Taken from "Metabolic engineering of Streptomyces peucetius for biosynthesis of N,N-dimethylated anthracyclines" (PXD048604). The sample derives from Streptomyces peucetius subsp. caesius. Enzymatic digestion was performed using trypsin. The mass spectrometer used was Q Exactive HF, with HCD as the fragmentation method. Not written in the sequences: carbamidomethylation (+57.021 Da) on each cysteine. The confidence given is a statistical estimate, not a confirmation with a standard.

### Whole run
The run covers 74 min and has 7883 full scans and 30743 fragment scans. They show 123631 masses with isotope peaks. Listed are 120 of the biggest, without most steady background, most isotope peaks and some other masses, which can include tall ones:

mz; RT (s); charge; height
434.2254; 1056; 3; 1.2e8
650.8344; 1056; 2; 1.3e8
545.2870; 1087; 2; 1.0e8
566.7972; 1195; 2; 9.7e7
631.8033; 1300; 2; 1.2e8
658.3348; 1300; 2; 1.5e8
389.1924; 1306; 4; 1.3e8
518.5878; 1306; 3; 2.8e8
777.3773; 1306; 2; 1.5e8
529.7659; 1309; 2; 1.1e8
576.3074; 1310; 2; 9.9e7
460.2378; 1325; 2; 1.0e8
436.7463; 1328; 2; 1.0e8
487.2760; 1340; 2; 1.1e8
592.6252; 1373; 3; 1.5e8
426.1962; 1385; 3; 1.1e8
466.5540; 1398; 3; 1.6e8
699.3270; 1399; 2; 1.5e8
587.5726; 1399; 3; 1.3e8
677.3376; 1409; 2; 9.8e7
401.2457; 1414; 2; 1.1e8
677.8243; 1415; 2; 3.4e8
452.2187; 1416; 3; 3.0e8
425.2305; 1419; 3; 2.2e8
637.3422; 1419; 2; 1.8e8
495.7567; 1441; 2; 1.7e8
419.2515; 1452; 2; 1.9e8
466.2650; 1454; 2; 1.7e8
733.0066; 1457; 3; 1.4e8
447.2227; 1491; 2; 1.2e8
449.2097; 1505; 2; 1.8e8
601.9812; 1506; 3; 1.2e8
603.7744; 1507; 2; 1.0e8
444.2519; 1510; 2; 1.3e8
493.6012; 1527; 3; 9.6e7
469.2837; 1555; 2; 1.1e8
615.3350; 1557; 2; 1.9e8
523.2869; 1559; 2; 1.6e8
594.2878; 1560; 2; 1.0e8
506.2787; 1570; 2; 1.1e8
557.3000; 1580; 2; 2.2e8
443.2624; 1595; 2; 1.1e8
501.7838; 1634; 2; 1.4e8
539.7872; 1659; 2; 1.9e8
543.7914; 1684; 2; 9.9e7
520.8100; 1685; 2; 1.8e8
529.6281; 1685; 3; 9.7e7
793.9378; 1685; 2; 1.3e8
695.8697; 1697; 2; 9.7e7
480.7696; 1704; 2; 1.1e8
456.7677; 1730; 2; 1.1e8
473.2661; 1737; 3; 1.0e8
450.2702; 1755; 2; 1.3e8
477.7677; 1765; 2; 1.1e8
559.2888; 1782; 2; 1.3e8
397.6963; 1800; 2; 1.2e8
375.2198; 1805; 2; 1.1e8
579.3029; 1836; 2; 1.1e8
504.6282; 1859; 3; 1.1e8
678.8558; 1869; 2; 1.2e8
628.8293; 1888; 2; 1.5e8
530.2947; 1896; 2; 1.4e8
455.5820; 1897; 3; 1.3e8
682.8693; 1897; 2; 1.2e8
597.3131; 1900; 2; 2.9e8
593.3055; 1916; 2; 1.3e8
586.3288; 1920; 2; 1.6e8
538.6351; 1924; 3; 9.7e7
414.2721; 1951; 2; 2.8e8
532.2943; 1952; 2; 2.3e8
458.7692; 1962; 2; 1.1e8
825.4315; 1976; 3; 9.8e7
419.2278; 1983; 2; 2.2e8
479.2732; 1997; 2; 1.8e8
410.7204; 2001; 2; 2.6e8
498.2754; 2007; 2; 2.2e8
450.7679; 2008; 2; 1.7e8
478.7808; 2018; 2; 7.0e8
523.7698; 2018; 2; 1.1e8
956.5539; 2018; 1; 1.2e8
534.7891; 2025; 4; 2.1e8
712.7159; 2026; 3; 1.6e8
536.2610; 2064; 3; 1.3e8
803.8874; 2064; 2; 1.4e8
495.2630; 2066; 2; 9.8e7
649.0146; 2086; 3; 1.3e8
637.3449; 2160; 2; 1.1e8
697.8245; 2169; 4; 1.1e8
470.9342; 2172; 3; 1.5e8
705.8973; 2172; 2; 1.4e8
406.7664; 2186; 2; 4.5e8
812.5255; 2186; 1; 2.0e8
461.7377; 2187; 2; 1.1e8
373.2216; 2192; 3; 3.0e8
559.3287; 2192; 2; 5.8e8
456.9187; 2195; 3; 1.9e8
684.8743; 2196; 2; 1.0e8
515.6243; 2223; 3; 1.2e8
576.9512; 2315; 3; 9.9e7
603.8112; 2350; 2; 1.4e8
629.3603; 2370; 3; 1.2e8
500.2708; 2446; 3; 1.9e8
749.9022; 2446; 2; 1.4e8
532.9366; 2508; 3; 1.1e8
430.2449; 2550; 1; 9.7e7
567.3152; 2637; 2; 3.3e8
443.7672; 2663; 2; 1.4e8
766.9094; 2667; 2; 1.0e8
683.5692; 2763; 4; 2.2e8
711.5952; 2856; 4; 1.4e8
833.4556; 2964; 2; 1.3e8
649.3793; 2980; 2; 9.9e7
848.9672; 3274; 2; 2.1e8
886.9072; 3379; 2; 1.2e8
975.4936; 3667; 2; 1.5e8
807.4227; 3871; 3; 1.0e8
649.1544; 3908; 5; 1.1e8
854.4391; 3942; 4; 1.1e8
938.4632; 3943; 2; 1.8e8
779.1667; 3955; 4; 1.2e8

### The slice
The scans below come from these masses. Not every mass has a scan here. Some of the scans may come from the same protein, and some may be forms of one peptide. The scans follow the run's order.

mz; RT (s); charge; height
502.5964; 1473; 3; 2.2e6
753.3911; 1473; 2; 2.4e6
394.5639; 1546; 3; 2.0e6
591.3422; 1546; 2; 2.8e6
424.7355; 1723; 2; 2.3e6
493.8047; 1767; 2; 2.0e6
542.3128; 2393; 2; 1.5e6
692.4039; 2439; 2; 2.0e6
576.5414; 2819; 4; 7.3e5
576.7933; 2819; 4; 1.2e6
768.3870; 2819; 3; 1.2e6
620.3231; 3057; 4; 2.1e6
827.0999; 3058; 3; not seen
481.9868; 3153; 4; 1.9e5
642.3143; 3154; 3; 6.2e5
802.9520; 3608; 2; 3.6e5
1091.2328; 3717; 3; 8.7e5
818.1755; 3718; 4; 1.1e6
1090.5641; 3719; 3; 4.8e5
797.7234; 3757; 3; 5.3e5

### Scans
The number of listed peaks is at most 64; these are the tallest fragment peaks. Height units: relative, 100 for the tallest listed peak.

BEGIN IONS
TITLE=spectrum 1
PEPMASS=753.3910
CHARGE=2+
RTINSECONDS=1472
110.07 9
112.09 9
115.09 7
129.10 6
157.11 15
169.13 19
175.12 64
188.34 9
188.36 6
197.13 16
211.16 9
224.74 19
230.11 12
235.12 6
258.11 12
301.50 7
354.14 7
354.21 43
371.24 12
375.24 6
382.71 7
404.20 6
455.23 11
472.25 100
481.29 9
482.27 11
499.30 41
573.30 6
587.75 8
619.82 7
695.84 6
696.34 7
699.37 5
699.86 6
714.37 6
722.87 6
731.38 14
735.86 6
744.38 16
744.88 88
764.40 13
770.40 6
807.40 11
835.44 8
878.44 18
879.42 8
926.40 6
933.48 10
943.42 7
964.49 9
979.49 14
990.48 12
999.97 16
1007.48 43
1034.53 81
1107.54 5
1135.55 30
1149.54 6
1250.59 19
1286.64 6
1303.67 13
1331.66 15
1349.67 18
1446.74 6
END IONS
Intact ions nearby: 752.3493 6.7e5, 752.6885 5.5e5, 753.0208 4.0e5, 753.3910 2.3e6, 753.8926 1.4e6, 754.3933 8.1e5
Interpretation: RVTDTYAAEQPVR
How sure: high
Competing matches: none in contention
Interpreted peaks:
* 112.09 = imm. R-NH3
* 157.11 = y1-H2O
* 169.13 = internal-PV-CO
* 175.12 = y1
* 197.13 = internal-PV
* 230.11 = internal-EQ-CO
* 258.11 = internal-EQ
* 354.21 = y3-NH3
* 371.24 = y3
* 404.20 = b7²⁺
* 455.23 = b4-NH3
* 472.25 = b4
* 481.29 = y4-H2O
* 482.27 = y4-NH3
* 499.30 = y4
* 573.30 = b5
* 699.37 = y6
* 744.38 = precursor-H2O²⁺
* 744.88 = precursor-NH3²⁺
* 770.40 = y7
* 807.40 = b7
* 878.44 = b8
* 933.48 = y8
* 979.49 = a9
* 1007.48 = b9
* 1034.53 = y9
* 1107.54 = a10
* 1135.55 = b10
* 1149.54 = y10
* 1250.59 = y11
* 1303.67 = a12
* 1331.66 = b12
* 1349.67 = y12

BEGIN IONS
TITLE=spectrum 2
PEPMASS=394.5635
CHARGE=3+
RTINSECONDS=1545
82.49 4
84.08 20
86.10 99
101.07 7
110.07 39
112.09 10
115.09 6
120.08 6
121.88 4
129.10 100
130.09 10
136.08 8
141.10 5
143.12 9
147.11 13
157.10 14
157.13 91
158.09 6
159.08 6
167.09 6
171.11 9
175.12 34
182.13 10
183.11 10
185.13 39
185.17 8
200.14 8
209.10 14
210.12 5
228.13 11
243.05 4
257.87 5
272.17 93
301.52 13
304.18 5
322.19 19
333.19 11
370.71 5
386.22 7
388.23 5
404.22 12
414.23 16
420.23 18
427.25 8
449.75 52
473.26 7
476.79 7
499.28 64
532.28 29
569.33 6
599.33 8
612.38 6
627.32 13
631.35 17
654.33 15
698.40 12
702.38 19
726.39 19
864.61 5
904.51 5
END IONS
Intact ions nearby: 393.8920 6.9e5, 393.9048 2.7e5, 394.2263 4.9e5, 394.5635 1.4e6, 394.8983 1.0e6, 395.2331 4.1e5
Interpretation: ALVAGVGGREPR
How sure: medium
Competing matches: none in contention
Interpreted peaks:
* 86.10 = imm. L/I
* 112.09 = imm. R-NH3
* 129.10 = internal-GV-CO
* 143.12 = internal-VA-CO
* 157.10 = internal-GV
* 157.13 = a2
* 158.09 = y1-NH3
* 171.11 = internal-VA
* 175.12 = y1
* 185.13 = b2
* 228.13 = internal-VAG
* 272.17 = y2
* 333.19 = y10³⁺
* 414.23 = y8²⁺
* 449.75 = y9²⁺
* 499.28 = y10²⁺
* 654.33 = y6-NH3

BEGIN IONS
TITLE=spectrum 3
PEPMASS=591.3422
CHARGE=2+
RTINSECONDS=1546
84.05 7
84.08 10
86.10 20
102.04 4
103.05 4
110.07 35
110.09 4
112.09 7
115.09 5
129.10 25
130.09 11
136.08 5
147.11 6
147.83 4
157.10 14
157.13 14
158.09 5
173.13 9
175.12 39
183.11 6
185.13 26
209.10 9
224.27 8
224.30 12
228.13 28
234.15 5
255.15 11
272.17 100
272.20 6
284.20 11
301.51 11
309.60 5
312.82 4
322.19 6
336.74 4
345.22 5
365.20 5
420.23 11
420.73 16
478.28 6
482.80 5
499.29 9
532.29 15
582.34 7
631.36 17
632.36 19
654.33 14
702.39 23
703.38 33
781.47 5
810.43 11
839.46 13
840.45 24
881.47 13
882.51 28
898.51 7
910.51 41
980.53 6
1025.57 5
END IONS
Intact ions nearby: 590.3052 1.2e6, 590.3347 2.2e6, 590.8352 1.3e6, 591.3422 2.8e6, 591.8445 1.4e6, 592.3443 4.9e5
Interpretation: ALVAGVGGREPR
How sure: medium
Competing matches: none in contention
Interpreted peaks:
* 84.05 = imm. E-H2O
* 86.10 = imm. L/I
* 112.09 = imm. R-NH3
* 129.10 = internal-GV-CO
* 157.10 = internal-GV
* 157.13 = a2
* 158.09 = y1-NH3
* 175.12 = y1
* 185.13 = b2
* 228.13 = internal-VAG
* 255.15 = y2-NH3
* 272.17 = y2
* 284.20 = b3
* 499.29 = y10²⁺
* 582.34 = precursor-H2O²⁺
* 654.33 = y6-NH3
* 781.47 = b9
* 810.43 = y8-NH3
* 881.47 = y9-NH3
* 882.51 = a10
* 910.51 = b10
* 980.53 = y10-NH3

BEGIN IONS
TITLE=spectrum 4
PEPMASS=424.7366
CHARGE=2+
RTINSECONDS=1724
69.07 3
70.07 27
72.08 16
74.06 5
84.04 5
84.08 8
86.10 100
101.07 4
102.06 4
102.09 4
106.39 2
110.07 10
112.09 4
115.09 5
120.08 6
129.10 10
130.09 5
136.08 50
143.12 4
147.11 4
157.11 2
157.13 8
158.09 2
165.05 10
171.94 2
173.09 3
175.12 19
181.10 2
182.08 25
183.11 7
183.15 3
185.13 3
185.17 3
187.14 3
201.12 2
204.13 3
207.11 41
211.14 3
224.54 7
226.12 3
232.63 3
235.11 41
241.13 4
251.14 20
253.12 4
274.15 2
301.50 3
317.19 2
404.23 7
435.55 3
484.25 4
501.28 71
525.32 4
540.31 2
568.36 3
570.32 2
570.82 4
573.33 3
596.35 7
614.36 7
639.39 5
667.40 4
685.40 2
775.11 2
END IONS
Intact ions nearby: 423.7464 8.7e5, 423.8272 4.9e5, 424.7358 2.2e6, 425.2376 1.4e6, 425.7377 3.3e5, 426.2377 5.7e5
Interpretation: YAIPSAAR
How sure: high
Competing matches: none in contention
Interpreted peaks:
* 70.07 = imm. P
* 86.10 = imm. L/I
* 112.09 = imm. R-NH3
* 136.08 = imm. Y
* 157.11 = y1-H2O
* 157.13 = internal-AI-CO
* 158.09 = y1-NH3
* 175.12 = y1
* 183.15 = internal-IP-CO
* 185.13 = internal-AI
* 207.11 = a2
* 211.14 = internal-IP
* 235.11 = b2
* 251.14 = y5²⁺
* 317.19 = y3
* 404.23 = y4
* 484.25 = y5-NH3
* 501.28 = y5
* 596.35 = y6-H2O
* 614.36 = y6
* 667.40 = y7-H2O
* 685.40 = y7

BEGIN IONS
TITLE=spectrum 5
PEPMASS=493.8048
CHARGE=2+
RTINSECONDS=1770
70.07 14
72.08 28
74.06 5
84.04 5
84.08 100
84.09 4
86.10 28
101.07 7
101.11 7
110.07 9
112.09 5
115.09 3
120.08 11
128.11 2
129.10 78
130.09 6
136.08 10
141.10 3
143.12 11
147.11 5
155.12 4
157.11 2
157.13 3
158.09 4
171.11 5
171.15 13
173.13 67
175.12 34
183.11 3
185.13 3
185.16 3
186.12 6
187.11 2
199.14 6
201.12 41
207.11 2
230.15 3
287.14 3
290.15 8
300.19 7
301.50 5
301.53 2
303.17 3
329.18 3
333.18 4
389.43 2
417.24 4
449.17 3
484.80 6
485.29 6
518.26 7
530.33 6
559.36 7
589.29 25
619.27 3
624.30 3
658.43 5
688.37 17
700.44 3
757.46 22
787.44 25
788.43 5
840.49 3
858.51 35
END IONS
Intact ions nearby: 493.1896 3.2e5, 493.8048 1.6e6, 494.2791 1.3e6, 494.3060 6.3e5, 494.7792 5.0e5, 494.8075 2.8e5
Interpretation: KTGGILLER
How sure: high
Competing matches: none in contention
Interpreted peaks:
* 74.06 = imm. T
* 84.04 = imm. E-H2O
* 84.08 = imm. K-NH3
* 86.10 = imm. L/I
* 101.11 = a1
* 112.09 = imm. R-NH3
* 157.11 = y1-H2O
* 158.09 = y1-NH3
* 175.12 = y1
* 230.15 = b2
* 287.14 = y2-NH3
* 329.18 = internal-TGGI
* 417.24 = y3
* 484.80 = precursor-H2O²⁺
* 485.29 = precursor-NH3²⁺
* 530.33 = y4
* 700.44 = y6
* 757.46 = y7
* 840.49 = y8-H2O
* 858.51 = y8
Likely also present: TVVVAVEDR/2 at m/z 494.28, with b2 201.12, y2 290.15, b3 300.19, y4 518.26, y5 589.29, y6 688.37

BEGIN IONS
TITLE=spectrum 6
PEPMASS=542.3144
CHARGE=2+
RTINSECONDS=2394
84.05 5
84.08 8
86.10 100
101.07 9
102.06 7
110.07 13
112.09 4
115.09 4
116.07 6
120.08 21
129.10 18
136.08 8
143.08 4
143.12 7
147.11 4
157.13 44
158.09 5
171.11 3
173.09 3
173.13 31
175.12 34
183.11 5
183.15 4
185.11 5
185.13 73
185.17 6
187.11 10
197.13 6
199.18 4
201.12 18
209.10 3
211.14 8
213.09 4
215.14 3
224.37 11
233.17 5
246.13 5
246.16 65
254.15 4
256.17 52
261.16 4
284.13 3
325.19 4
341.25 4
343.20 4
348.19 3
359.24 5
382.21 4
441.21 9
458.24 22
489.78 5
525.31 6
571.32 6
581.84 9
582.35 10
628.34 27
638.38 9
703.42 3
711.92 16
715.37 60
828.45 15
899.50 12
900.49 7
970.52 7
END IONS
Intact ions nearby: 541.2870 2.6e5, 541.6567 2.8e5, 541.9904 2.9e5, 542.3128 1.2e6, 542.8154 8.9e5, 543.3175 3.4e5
Interpretation: IAALSGIPDAR
How sure: high
Competing matches: none in contention
Interpreted peaks:
* 86.10 = imm. L/I
* 112.09 = imm. R-NH3
* 115.09 = internal-AA-CO
* 143.08 = internal-AA
* 143.12 = internal-GI-CO
* 157.13 = a2
* 158.09 = y1-NH3
* 171.11 = internal-GI
* 173.13 = internal-LS-CO
* 175.12 = y1
* 183.11 = internal-LS-H2O
* 183.15 = internal-IP-CO
* 185.13 = b2
* 201.12 = internal-LS
* 211.14 = internal-IP
* 213.09 = internal-PD
* 246.16 = y2
* 256.17 = b3
* 284.13 = internal-PDA
* 343.20 = internal-AALS
* 441.21 = y4-NH3
* 458.24 = y4
* 571.32 = y5
* 628.34 = y6
* 715.37 = y7
* 828.45 = y8
* 899.50 = y9
* 970.52 = y10

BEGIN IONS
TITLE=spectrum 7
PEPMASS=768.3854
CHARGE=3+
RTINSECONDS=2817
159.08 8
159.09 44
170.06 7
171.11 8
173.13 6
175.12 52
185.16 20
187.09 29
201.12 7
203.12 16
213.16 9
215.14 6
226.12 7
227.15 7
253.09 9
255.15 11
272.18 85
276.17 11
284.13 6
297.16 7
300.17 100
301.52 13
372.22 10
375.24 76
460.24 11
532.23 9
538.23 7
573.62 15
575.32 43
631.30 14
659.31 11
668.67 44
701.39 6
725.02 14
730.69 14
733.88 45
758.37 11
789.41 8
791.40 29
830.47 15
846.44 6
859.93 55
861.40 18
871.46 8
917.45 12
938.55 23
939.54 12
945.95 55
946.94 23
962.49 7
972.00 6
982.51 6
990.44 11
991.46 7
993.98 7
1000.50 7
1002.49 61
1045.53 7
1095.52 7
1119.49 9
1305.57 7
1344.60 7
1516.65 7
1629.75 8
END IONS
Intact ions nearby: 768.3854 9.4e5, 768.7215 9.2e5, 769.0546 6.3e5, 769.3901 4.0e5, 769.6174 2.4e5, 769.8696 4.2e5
Interpretation: LWLGDHDSTEYRGAVLDVTR
How sure: high
Competing matches: none in contention
Interpreted peaks:
* 159.09 = imm. W
* 171.11 = internal-LG
* 173.13 = internal-VT-CO
* 175.12 = y1
* 185.16 = internal-VL-CO
* 201.12 = internal-VT
* 213.16 = internal-VL
* 253.09 = internal-DH
* 272.18 = a2
* 276.17 = y2
* 300.17 = b2
* 375.24 = y3
* 575.32 = y10²⁺
* 668.67 = y18³⁺
* 730.69 = y19³⁺
* 733.88 = y13²⁺
* 791.40 = y14²⁺
* 830.47 = y8
* 859.93 = y15²⁺
* 917.45 = y16²⁺
* 945.95 = y17²⁺
* 993.98 = y18-NH3²⁺
* 1002.49 = y18²⁺
* 1095.52 = y19²⁺

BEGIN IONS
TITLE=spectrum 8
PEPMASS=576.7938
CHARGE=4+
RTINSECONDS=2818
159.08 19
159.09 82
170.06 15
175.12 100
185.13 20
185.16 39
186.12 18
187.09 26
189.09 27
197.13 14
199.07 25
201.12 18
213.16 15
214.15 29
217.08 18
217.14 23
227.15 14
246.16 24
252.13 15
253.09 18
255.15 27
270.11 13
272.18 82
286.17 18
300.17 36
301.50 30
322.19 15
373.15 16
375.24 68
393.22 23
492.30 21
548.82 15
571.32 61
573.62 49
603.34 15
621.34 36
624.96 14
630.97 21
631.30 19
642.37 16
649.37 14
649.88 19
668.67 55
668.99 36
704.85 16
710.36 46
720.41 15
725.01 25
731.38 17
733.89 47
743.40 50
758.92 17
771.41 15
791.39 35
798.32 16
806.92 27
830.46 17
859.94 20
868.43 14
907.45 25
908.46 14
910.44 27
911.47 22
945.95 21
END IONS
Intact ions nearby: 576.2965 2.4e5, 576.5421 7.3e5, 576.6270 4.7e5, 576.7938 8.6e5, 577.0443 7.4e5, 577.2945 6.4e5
Interpretation: LWLGDHDSTEYRGAVLDVTR as its M+1 isotope
How sure: high
Competing matches: none in contention
Interpreted peaks:
* 159.09 = imm. W
* 175.12 = y1
* 272.18 = a2
* 300.17 = b2
* 375.24 = y3
* 573.62 = y15³⁺
* 603.34 = y5
* 630.97 = y17³⁺
* 668.67 = y18³⁺
* 733.89 = y13²⁺
* 791.39 = y14²⁺
* 830.46 = y8
* 859.94 = y15²⁺
* 907.45 = b16²⁺
* 945.95 = y17²⁺

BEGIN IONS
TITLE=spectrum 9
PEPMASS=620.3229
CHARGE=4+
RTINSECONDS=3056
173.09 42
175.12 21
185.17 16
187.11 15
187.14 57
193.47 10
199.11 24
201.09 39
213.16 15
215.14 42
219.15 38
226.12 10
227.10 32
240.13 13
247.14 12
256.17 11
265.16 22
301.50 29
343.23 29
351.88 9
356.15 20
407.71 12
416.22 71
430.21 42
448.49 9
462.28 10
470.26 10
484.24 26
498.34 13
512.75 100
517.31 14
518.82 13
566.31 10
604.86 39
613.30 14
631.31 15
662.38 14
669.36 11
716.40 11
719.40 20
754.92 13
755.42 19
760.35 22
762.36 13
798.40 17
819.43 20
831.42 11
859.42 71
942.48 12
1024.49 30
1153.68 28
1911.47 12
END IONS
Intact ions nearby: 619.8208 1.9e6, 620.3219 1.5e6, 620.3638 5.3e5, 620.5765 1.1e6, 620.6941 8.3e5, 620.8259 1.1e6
Interpretation: VFFTTSGTEANDTALLLATGHRR
How sure: fairly high
Competing matches: none in contention
Interpreted peaks:
* 175.12 = y1
* 219.15 = a2
* 247.14 = b2
* 462.28 = y8²⁺
* 518.82 = y9²⁺
* 604.86 = y11²⁺
* 662.38 = y12²⁺
* 719.40 = y13²⁺
* 754.92 = y14²⁺
* 755.42 = y14²⁺+i
* 819.43 = y15²⁺

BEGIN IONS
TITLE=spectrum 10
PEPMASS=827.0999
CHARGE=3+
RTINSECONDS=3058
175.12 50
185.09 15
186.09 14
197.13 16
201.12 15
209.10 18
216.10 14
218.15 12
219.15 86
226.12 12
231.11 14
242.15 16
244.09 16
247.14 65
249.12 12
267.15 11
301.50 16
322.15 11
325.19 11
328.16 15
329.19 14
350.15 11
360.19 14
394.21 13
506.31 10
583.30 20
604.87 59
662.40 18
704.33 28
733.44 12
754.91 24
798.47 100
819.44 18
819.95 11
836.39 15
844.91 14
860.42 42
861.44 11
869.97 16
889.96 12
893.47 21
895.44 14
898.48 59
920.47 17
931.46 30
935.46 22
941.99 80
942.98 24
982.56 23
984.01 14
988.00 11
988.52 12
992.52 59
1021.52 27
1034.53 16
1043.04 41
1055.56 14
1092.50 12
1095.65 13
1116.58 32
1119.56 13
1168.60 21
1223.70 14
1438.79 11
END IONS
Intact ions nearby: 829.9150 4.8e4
Interpretation: VFFTTSGTEANDTALLLATGHRR as its M+1 isotope
How sure: fairly high
Competing matches: none in contention
Interpreted peaks:
* 175.12 = y1
* 186.09 = internal-AN
* 219.15 = a2
* 231.11 = internal-FT-H2O
* 247.14 = b2
* 249.12 = internal-FT
* 394.21 = b3
* 604.87 = y11²⁺
* 754.91 = y14²⁺
* 819.44 = y15²⁺
* 861.44 = y16-NH3²⁺
* 869.97 = y16²⁺
* 889.96 = y17-NH3²⁺
* 898.48 = y17²⁺
* 941.99 = y18²⁺
* 984.01 = y19-NH3²⁺
* 992.52 = y19²⁺
* 1034.53 = y20-NH3²⁺
* 1043.04 = y20²⁺
* 1116.58 = y21²⁺

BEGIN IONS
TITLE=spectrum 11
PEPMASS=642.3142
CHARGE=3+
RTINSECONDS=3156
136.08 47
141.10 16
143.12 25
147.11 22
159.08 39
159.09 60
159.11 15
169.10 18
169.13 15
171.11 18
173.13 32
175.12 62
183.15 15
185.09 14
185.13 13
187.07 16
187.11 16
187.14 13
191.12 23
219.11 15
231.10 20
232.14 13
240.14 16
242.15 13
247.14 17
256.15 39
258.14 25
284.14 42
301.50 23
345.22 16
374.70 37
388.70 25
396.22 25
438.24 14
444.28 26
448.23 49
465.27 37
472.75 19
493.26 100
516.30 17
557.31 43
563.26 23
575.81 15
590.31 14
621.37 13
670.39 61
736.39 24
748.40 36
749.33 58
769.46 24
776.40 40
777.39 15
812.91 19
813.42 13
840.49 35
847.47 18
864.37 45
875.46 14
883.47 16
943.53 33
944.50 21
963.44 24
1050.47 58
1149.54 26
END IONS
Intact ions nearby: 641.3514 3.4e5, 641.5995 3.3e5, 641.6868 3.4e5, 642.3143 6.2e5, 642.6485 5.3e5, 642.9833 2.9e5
Interpretation: RAHGAPWVSVDWDSWR
How sure: high
Competing matches: none in contention
Interpreted peaks:
* 159.09 = imm. W
* 175.12 = y1
* 247.14 = b5²⁺
* 388.70 = b7²⁺
* 438.24 = b8²⁺
* 448.23 = y3
* 465.27 = a5
* 472.75 = b9-H2O²⁺
* 493.26 = b5
* 563.26 = y4
* 748.40 = a7
* 749.33 = y5
* 776.40 = b7
* 847.47 = a8
* 864.37 = y6
* 875.46 = b8
* 963.44 = y7
* 1050.47 = y8
* 1149.54 = y9
Likely also present: RSDVVIVAVPWDGHAQTLETLQK/4 at m/z 641.35, with y1 147.11, b5 557.31, b6 670.39, b7 769.46, b8 840.49

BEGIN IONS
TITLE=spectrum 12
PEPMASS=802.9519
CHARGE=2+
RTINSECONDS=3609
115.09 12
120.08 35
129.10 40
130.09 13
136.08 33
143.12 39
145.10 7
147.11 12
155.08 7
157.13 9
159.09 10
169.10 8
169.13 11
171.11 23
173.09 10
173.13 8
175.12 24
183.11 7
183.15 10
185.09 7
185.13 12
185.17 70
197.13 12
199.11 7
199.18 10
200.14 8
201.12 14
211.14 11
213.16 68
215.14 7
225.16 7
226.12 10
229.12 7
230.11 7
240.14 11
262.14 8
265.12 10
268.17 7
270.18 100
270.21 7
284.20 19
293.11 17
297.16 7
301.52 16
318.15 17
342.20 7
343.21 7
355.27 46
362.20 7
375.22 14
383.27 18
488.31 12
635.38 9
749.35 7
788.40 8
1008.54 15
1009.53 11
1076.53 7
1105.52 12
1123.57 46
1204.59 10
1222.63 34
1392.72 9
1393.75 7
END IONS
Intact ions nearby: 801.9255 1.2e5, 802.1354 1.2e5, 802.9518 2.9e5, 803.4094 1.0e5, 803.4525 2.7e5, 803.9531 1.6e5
Interpretation: VLGIVN[Deamidated]GTTNFILDK
How sure: fairly high
Competing matches: none in contention
Interpreted peaks:
* 120.08 = imm. F
* 129.10 = y1-H2O
* 130.09 = y1-NH3
* 143.12 = internal-LG-CO
* 147.11 = y1
* 171.11 = internal-LG
* 185.17 = a2
* 201.12 = internal-LD-CO
* 213.16 = b2
* 229.12 = internal-LD
* 262.14 = y2
* 270.18 = b3
* 284.20 = internal-LGI
* 342.20 = internal-ILD
* 355.27 = a4
* 375.22 = y3
* 383.27 = b4
* 488.31 = y4
* 635.38 = y5
* 1008.54 = y9
* 1123.57 = y10
* 1222.63 = y11

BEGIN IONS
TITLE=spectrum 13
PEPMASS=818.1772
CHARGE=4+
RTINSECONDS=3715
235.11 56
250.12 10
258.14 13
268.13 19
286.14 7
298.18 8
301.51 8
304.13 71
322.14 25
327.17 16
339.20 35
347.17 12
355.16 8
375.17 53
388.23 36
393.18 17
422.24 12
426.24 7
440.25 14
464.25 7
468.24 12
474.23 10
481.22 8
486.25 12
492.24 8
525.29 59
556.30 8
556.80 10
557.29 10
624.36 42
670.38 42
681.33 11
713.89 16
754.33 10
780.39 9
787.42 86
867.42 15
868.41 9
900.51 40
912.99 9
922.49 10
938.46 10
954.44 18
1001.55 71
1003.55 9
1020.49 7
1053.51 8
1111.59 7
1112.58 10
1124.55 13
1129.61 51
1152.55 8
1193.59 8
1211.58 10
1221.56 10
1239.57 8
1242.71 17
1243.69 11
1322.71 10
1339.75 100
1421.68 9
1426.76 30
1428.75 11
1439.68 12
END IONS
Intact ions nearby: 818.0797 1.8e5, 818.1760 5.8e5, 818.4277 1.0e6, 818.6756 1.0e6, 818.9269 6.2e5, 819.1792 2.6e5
Interpretation: SFSAVSITGNHAWSPTSLSPLQTLYVHGGVR
How sure: high
Competing matches: none in contention
Interpreted peaks:
* 235.11 = b2
* 258.14 = internal-SAV
* 268.13 = internal-SPT-H2O
* 286.14 = internal-SPT
* 298.18 = internal-LSP
* 304.13 = b3-H2O
* 322.14 = b3
* 339.20 = internal-PLQ
* 375.17 = b4-H2O
* 388.23 = y4
* 393.18 = b4
* 426.24 = internal-SPLQ
* 440.25 = internal-PLQT
* 464.25 = a5
* 474.23 = b5-H2O
* 486.25 = internal-PTSLS
* 492.24 = b5
* 525.29 = y5
* 556.30 = y10-H2O²⁺
* 556.80 = y10-NH3²⁺
* 624.36 = y6
* 670.38 = y12²⁺
* 713.89 = y13²⁺
* 787.42 = y7
* 900.51 = y8
* 912.99 = y17²⁺
* 1001.55 = y9
* 1112.58 = y10-NH3
* 1129.61 = y10
* 1242.71 = y11
* 1322.71 = y12-NH3
* 1339.75 = y12

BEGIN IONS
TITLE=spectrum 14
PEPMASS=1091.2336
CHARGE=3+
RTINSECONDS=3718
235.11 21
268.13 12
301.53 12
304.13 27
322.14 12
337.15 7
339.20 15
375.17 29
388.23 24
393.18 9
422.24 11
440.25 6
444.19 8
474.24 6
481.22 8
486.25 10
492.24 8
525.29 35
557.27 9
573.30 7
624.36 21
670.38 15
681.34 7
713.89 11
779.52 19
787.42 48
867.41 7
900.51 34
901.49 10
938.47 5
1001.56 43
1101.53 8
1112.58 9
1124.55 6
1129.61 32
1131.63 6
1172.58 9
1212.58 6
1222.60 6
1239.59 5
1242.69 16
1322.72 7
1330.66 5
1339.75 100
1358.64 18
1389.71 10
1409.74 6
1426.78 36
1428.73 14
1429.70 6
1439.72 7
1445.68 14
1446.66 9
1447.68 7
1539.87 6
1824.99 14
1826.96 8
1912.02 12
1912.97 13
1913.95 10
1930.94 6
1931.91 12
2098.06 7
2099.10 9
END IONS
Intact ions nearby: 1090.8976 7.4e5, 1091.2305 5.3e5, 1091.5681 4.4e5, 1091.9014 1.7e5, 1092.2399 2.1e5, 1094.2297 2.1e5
Interpretation: SFSAVSITGNHAWSPTSLSPLQTLYVHGGVR as its M+2 isotope
How sure: high
Competing matches: none in contention
Interpreted peaks:
* 235.11 = b2
* 304.13 = b3-H2O
* 322.14 = b3
* 339.20 = internal-PLQ
* 375.17 = b4-H2O
* 388.23 = y4
* 393.18 = b4
* 440.25 = internal-PLQT
* 474.24 = b5-H2O
* 492.24 = b5
* 525.29 = y5
* 624.36 = y6
* 670.38 = y12²⁺
* 713.89 = y13²⁺
* 787.42 = y7
* 900.51 = y8
* 1001.56 = y9
* 1101.53 = b11
* 1112.58 = y10-NH3
* 1129.61 = y10
* 1172.58 = b12
* 1242.69 = y11
* 1322.72 = y12-NH3
* 1330.66 = a13
* 1339.75 = y12
* 1358.64 = b13
* 1389.71 = y26²⁺
* 1409.74 = y13-NH3
* 1426.78 = y13
* 1445.68 = b14
* 1539.87 = y14
* 1824.99 = y17
* 1912.02 = y18
* 1930.94 = b19

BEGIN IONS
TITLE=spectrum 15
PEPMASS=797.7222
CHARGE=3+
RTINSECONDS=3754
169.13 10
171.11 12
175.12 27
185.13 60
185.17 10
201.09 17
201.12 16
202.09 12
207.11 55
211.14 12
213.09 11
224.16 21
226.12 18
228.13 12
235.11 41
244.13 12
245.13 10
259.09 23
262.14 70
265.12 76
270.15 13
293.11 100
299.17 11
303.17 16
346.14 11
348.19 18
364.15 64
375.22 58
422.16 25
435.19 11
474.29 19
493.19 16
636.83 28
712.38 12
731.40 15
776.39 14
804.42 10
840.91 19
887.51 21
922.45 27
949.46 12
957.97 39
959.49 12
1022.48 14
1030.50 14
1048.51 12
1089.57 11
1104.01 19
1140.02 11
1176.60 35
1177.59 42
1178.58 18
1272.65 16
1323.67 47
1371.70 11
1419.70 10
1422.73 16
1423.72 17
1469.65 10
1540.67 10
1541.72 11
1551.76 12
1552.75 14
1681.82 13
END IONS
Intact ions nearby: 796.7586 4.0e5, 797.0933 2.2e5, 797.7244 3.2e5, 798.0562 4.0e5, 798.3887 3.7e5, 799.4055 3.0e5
Interpretation: LAYEAYEEVFSSDRWAVLDK
How sure: high
Competing matches: none in contention
Interpreted peaks:
* 185.13 = b2
* 244.13 = y2-H2O
* 262.14 = y2
* 346.14 = internal-AYE-H2O
* 348.19 = b3
* 364.15 = internal-AYE
* 375.22 = y3
* 422.16 = internal-YEE
* 435.19 = internal-AYEA
* 474.29 = y4
* 493.19 = internal-EAYE
* 731.40 = y6
* 776.39 = y13²⁺
* 840.91 = y14²⁺
* 887.51 = y7
* 922.45 = y15²⁺
* 949.46 = y16-NH3²⁺
* 957.97 = y16²⁺
* 1022.48 = y17²⁺
* 1089.57 = y9
* 1104.01 = y18²⁺
* 1176.60 = y10
* 1323.67 = y11
* 1422.73 = y12
* 1423.72 = y12+i
* 1551.76 = y13
* 1552.75 = y13+i

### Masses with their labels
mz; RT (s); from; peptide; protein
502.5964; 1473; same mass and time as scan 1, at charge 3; RVTDTYAAEQPVR; -
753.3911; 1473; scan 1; RVTDTYAAEQPVR; -
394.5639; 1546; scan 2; ALVAGVGGREPR (uncertain); -
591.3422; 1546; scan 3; ALVAGVGGREPR (uncertain); -
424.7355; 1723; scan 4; YAIPSAAR; ROK family transcriptional regulator (A0ABY6IDM1)
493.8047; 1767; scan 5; KTGGILLER; biotin--[biotin carboxyl-carrier protein] ligase (A0ABY6ICY9)
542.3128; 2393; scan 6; IAALSGIPDAR; alanine--glyoxylate transaminase (A0ABY6IHV4)
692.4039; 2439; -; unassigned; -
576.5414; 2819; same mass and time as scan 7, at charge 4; LWLGDHDSTEYRGAVLDVTR; -
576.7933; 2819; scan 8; LWLGDHDSTEYRGAVLDVTR as its M+1 isotope; -
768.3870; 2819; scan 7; LWLGDHDSTEYRGAVLDVTR; -
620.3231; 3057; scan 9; VFFTTSGTEANDTALLLATGHRR; alanine--glyoxylate transaminase (A0ABY6IHV4)
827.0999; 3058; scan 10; VFFTTSGTEANDTALLLATGHRR as its M+1 isotope; alanine--glyoxylate transaminase (A0ABY6IHV4)
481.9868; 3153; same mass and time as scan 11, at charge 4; RAHGAPWVSVDWDSWR; -
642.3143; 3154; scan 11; RAHGAPWVSVDWDSWR; -
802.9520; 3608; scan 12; VLGIVN[Deamidated]GTTNFILDK; -
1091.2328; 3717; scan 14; SFSAVSITGNHAWSPTSLSPLQTLYVHGGVR as its M+2 isotope; alanine--glyoxylate transaminase (A0ABY6IHV4)
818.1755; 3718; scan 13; SFSAVSITGNHAWSPTSLSPLQTLYVHGGVR; alanine--glyoxylate transaminase (A0ABY6IHV4)
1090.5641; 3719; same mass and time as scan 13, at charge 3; SFSAVSITGNHAWSPTSLSPLQTLYVHGGVR; alanine--glyoxylate transaminase (A0ABY6IHV4)
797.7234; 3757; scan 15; LAYEAYEEVFSSDRWAVLDK; -

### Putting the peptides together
- Scans 6, 9, 10, 13 and 14: 3 peptides of alanine--glyoxylate transaminase (OGH68_30780, A0ABY6IHV4). These scans cover residues 91-124 and 139-169 of its 426 residues.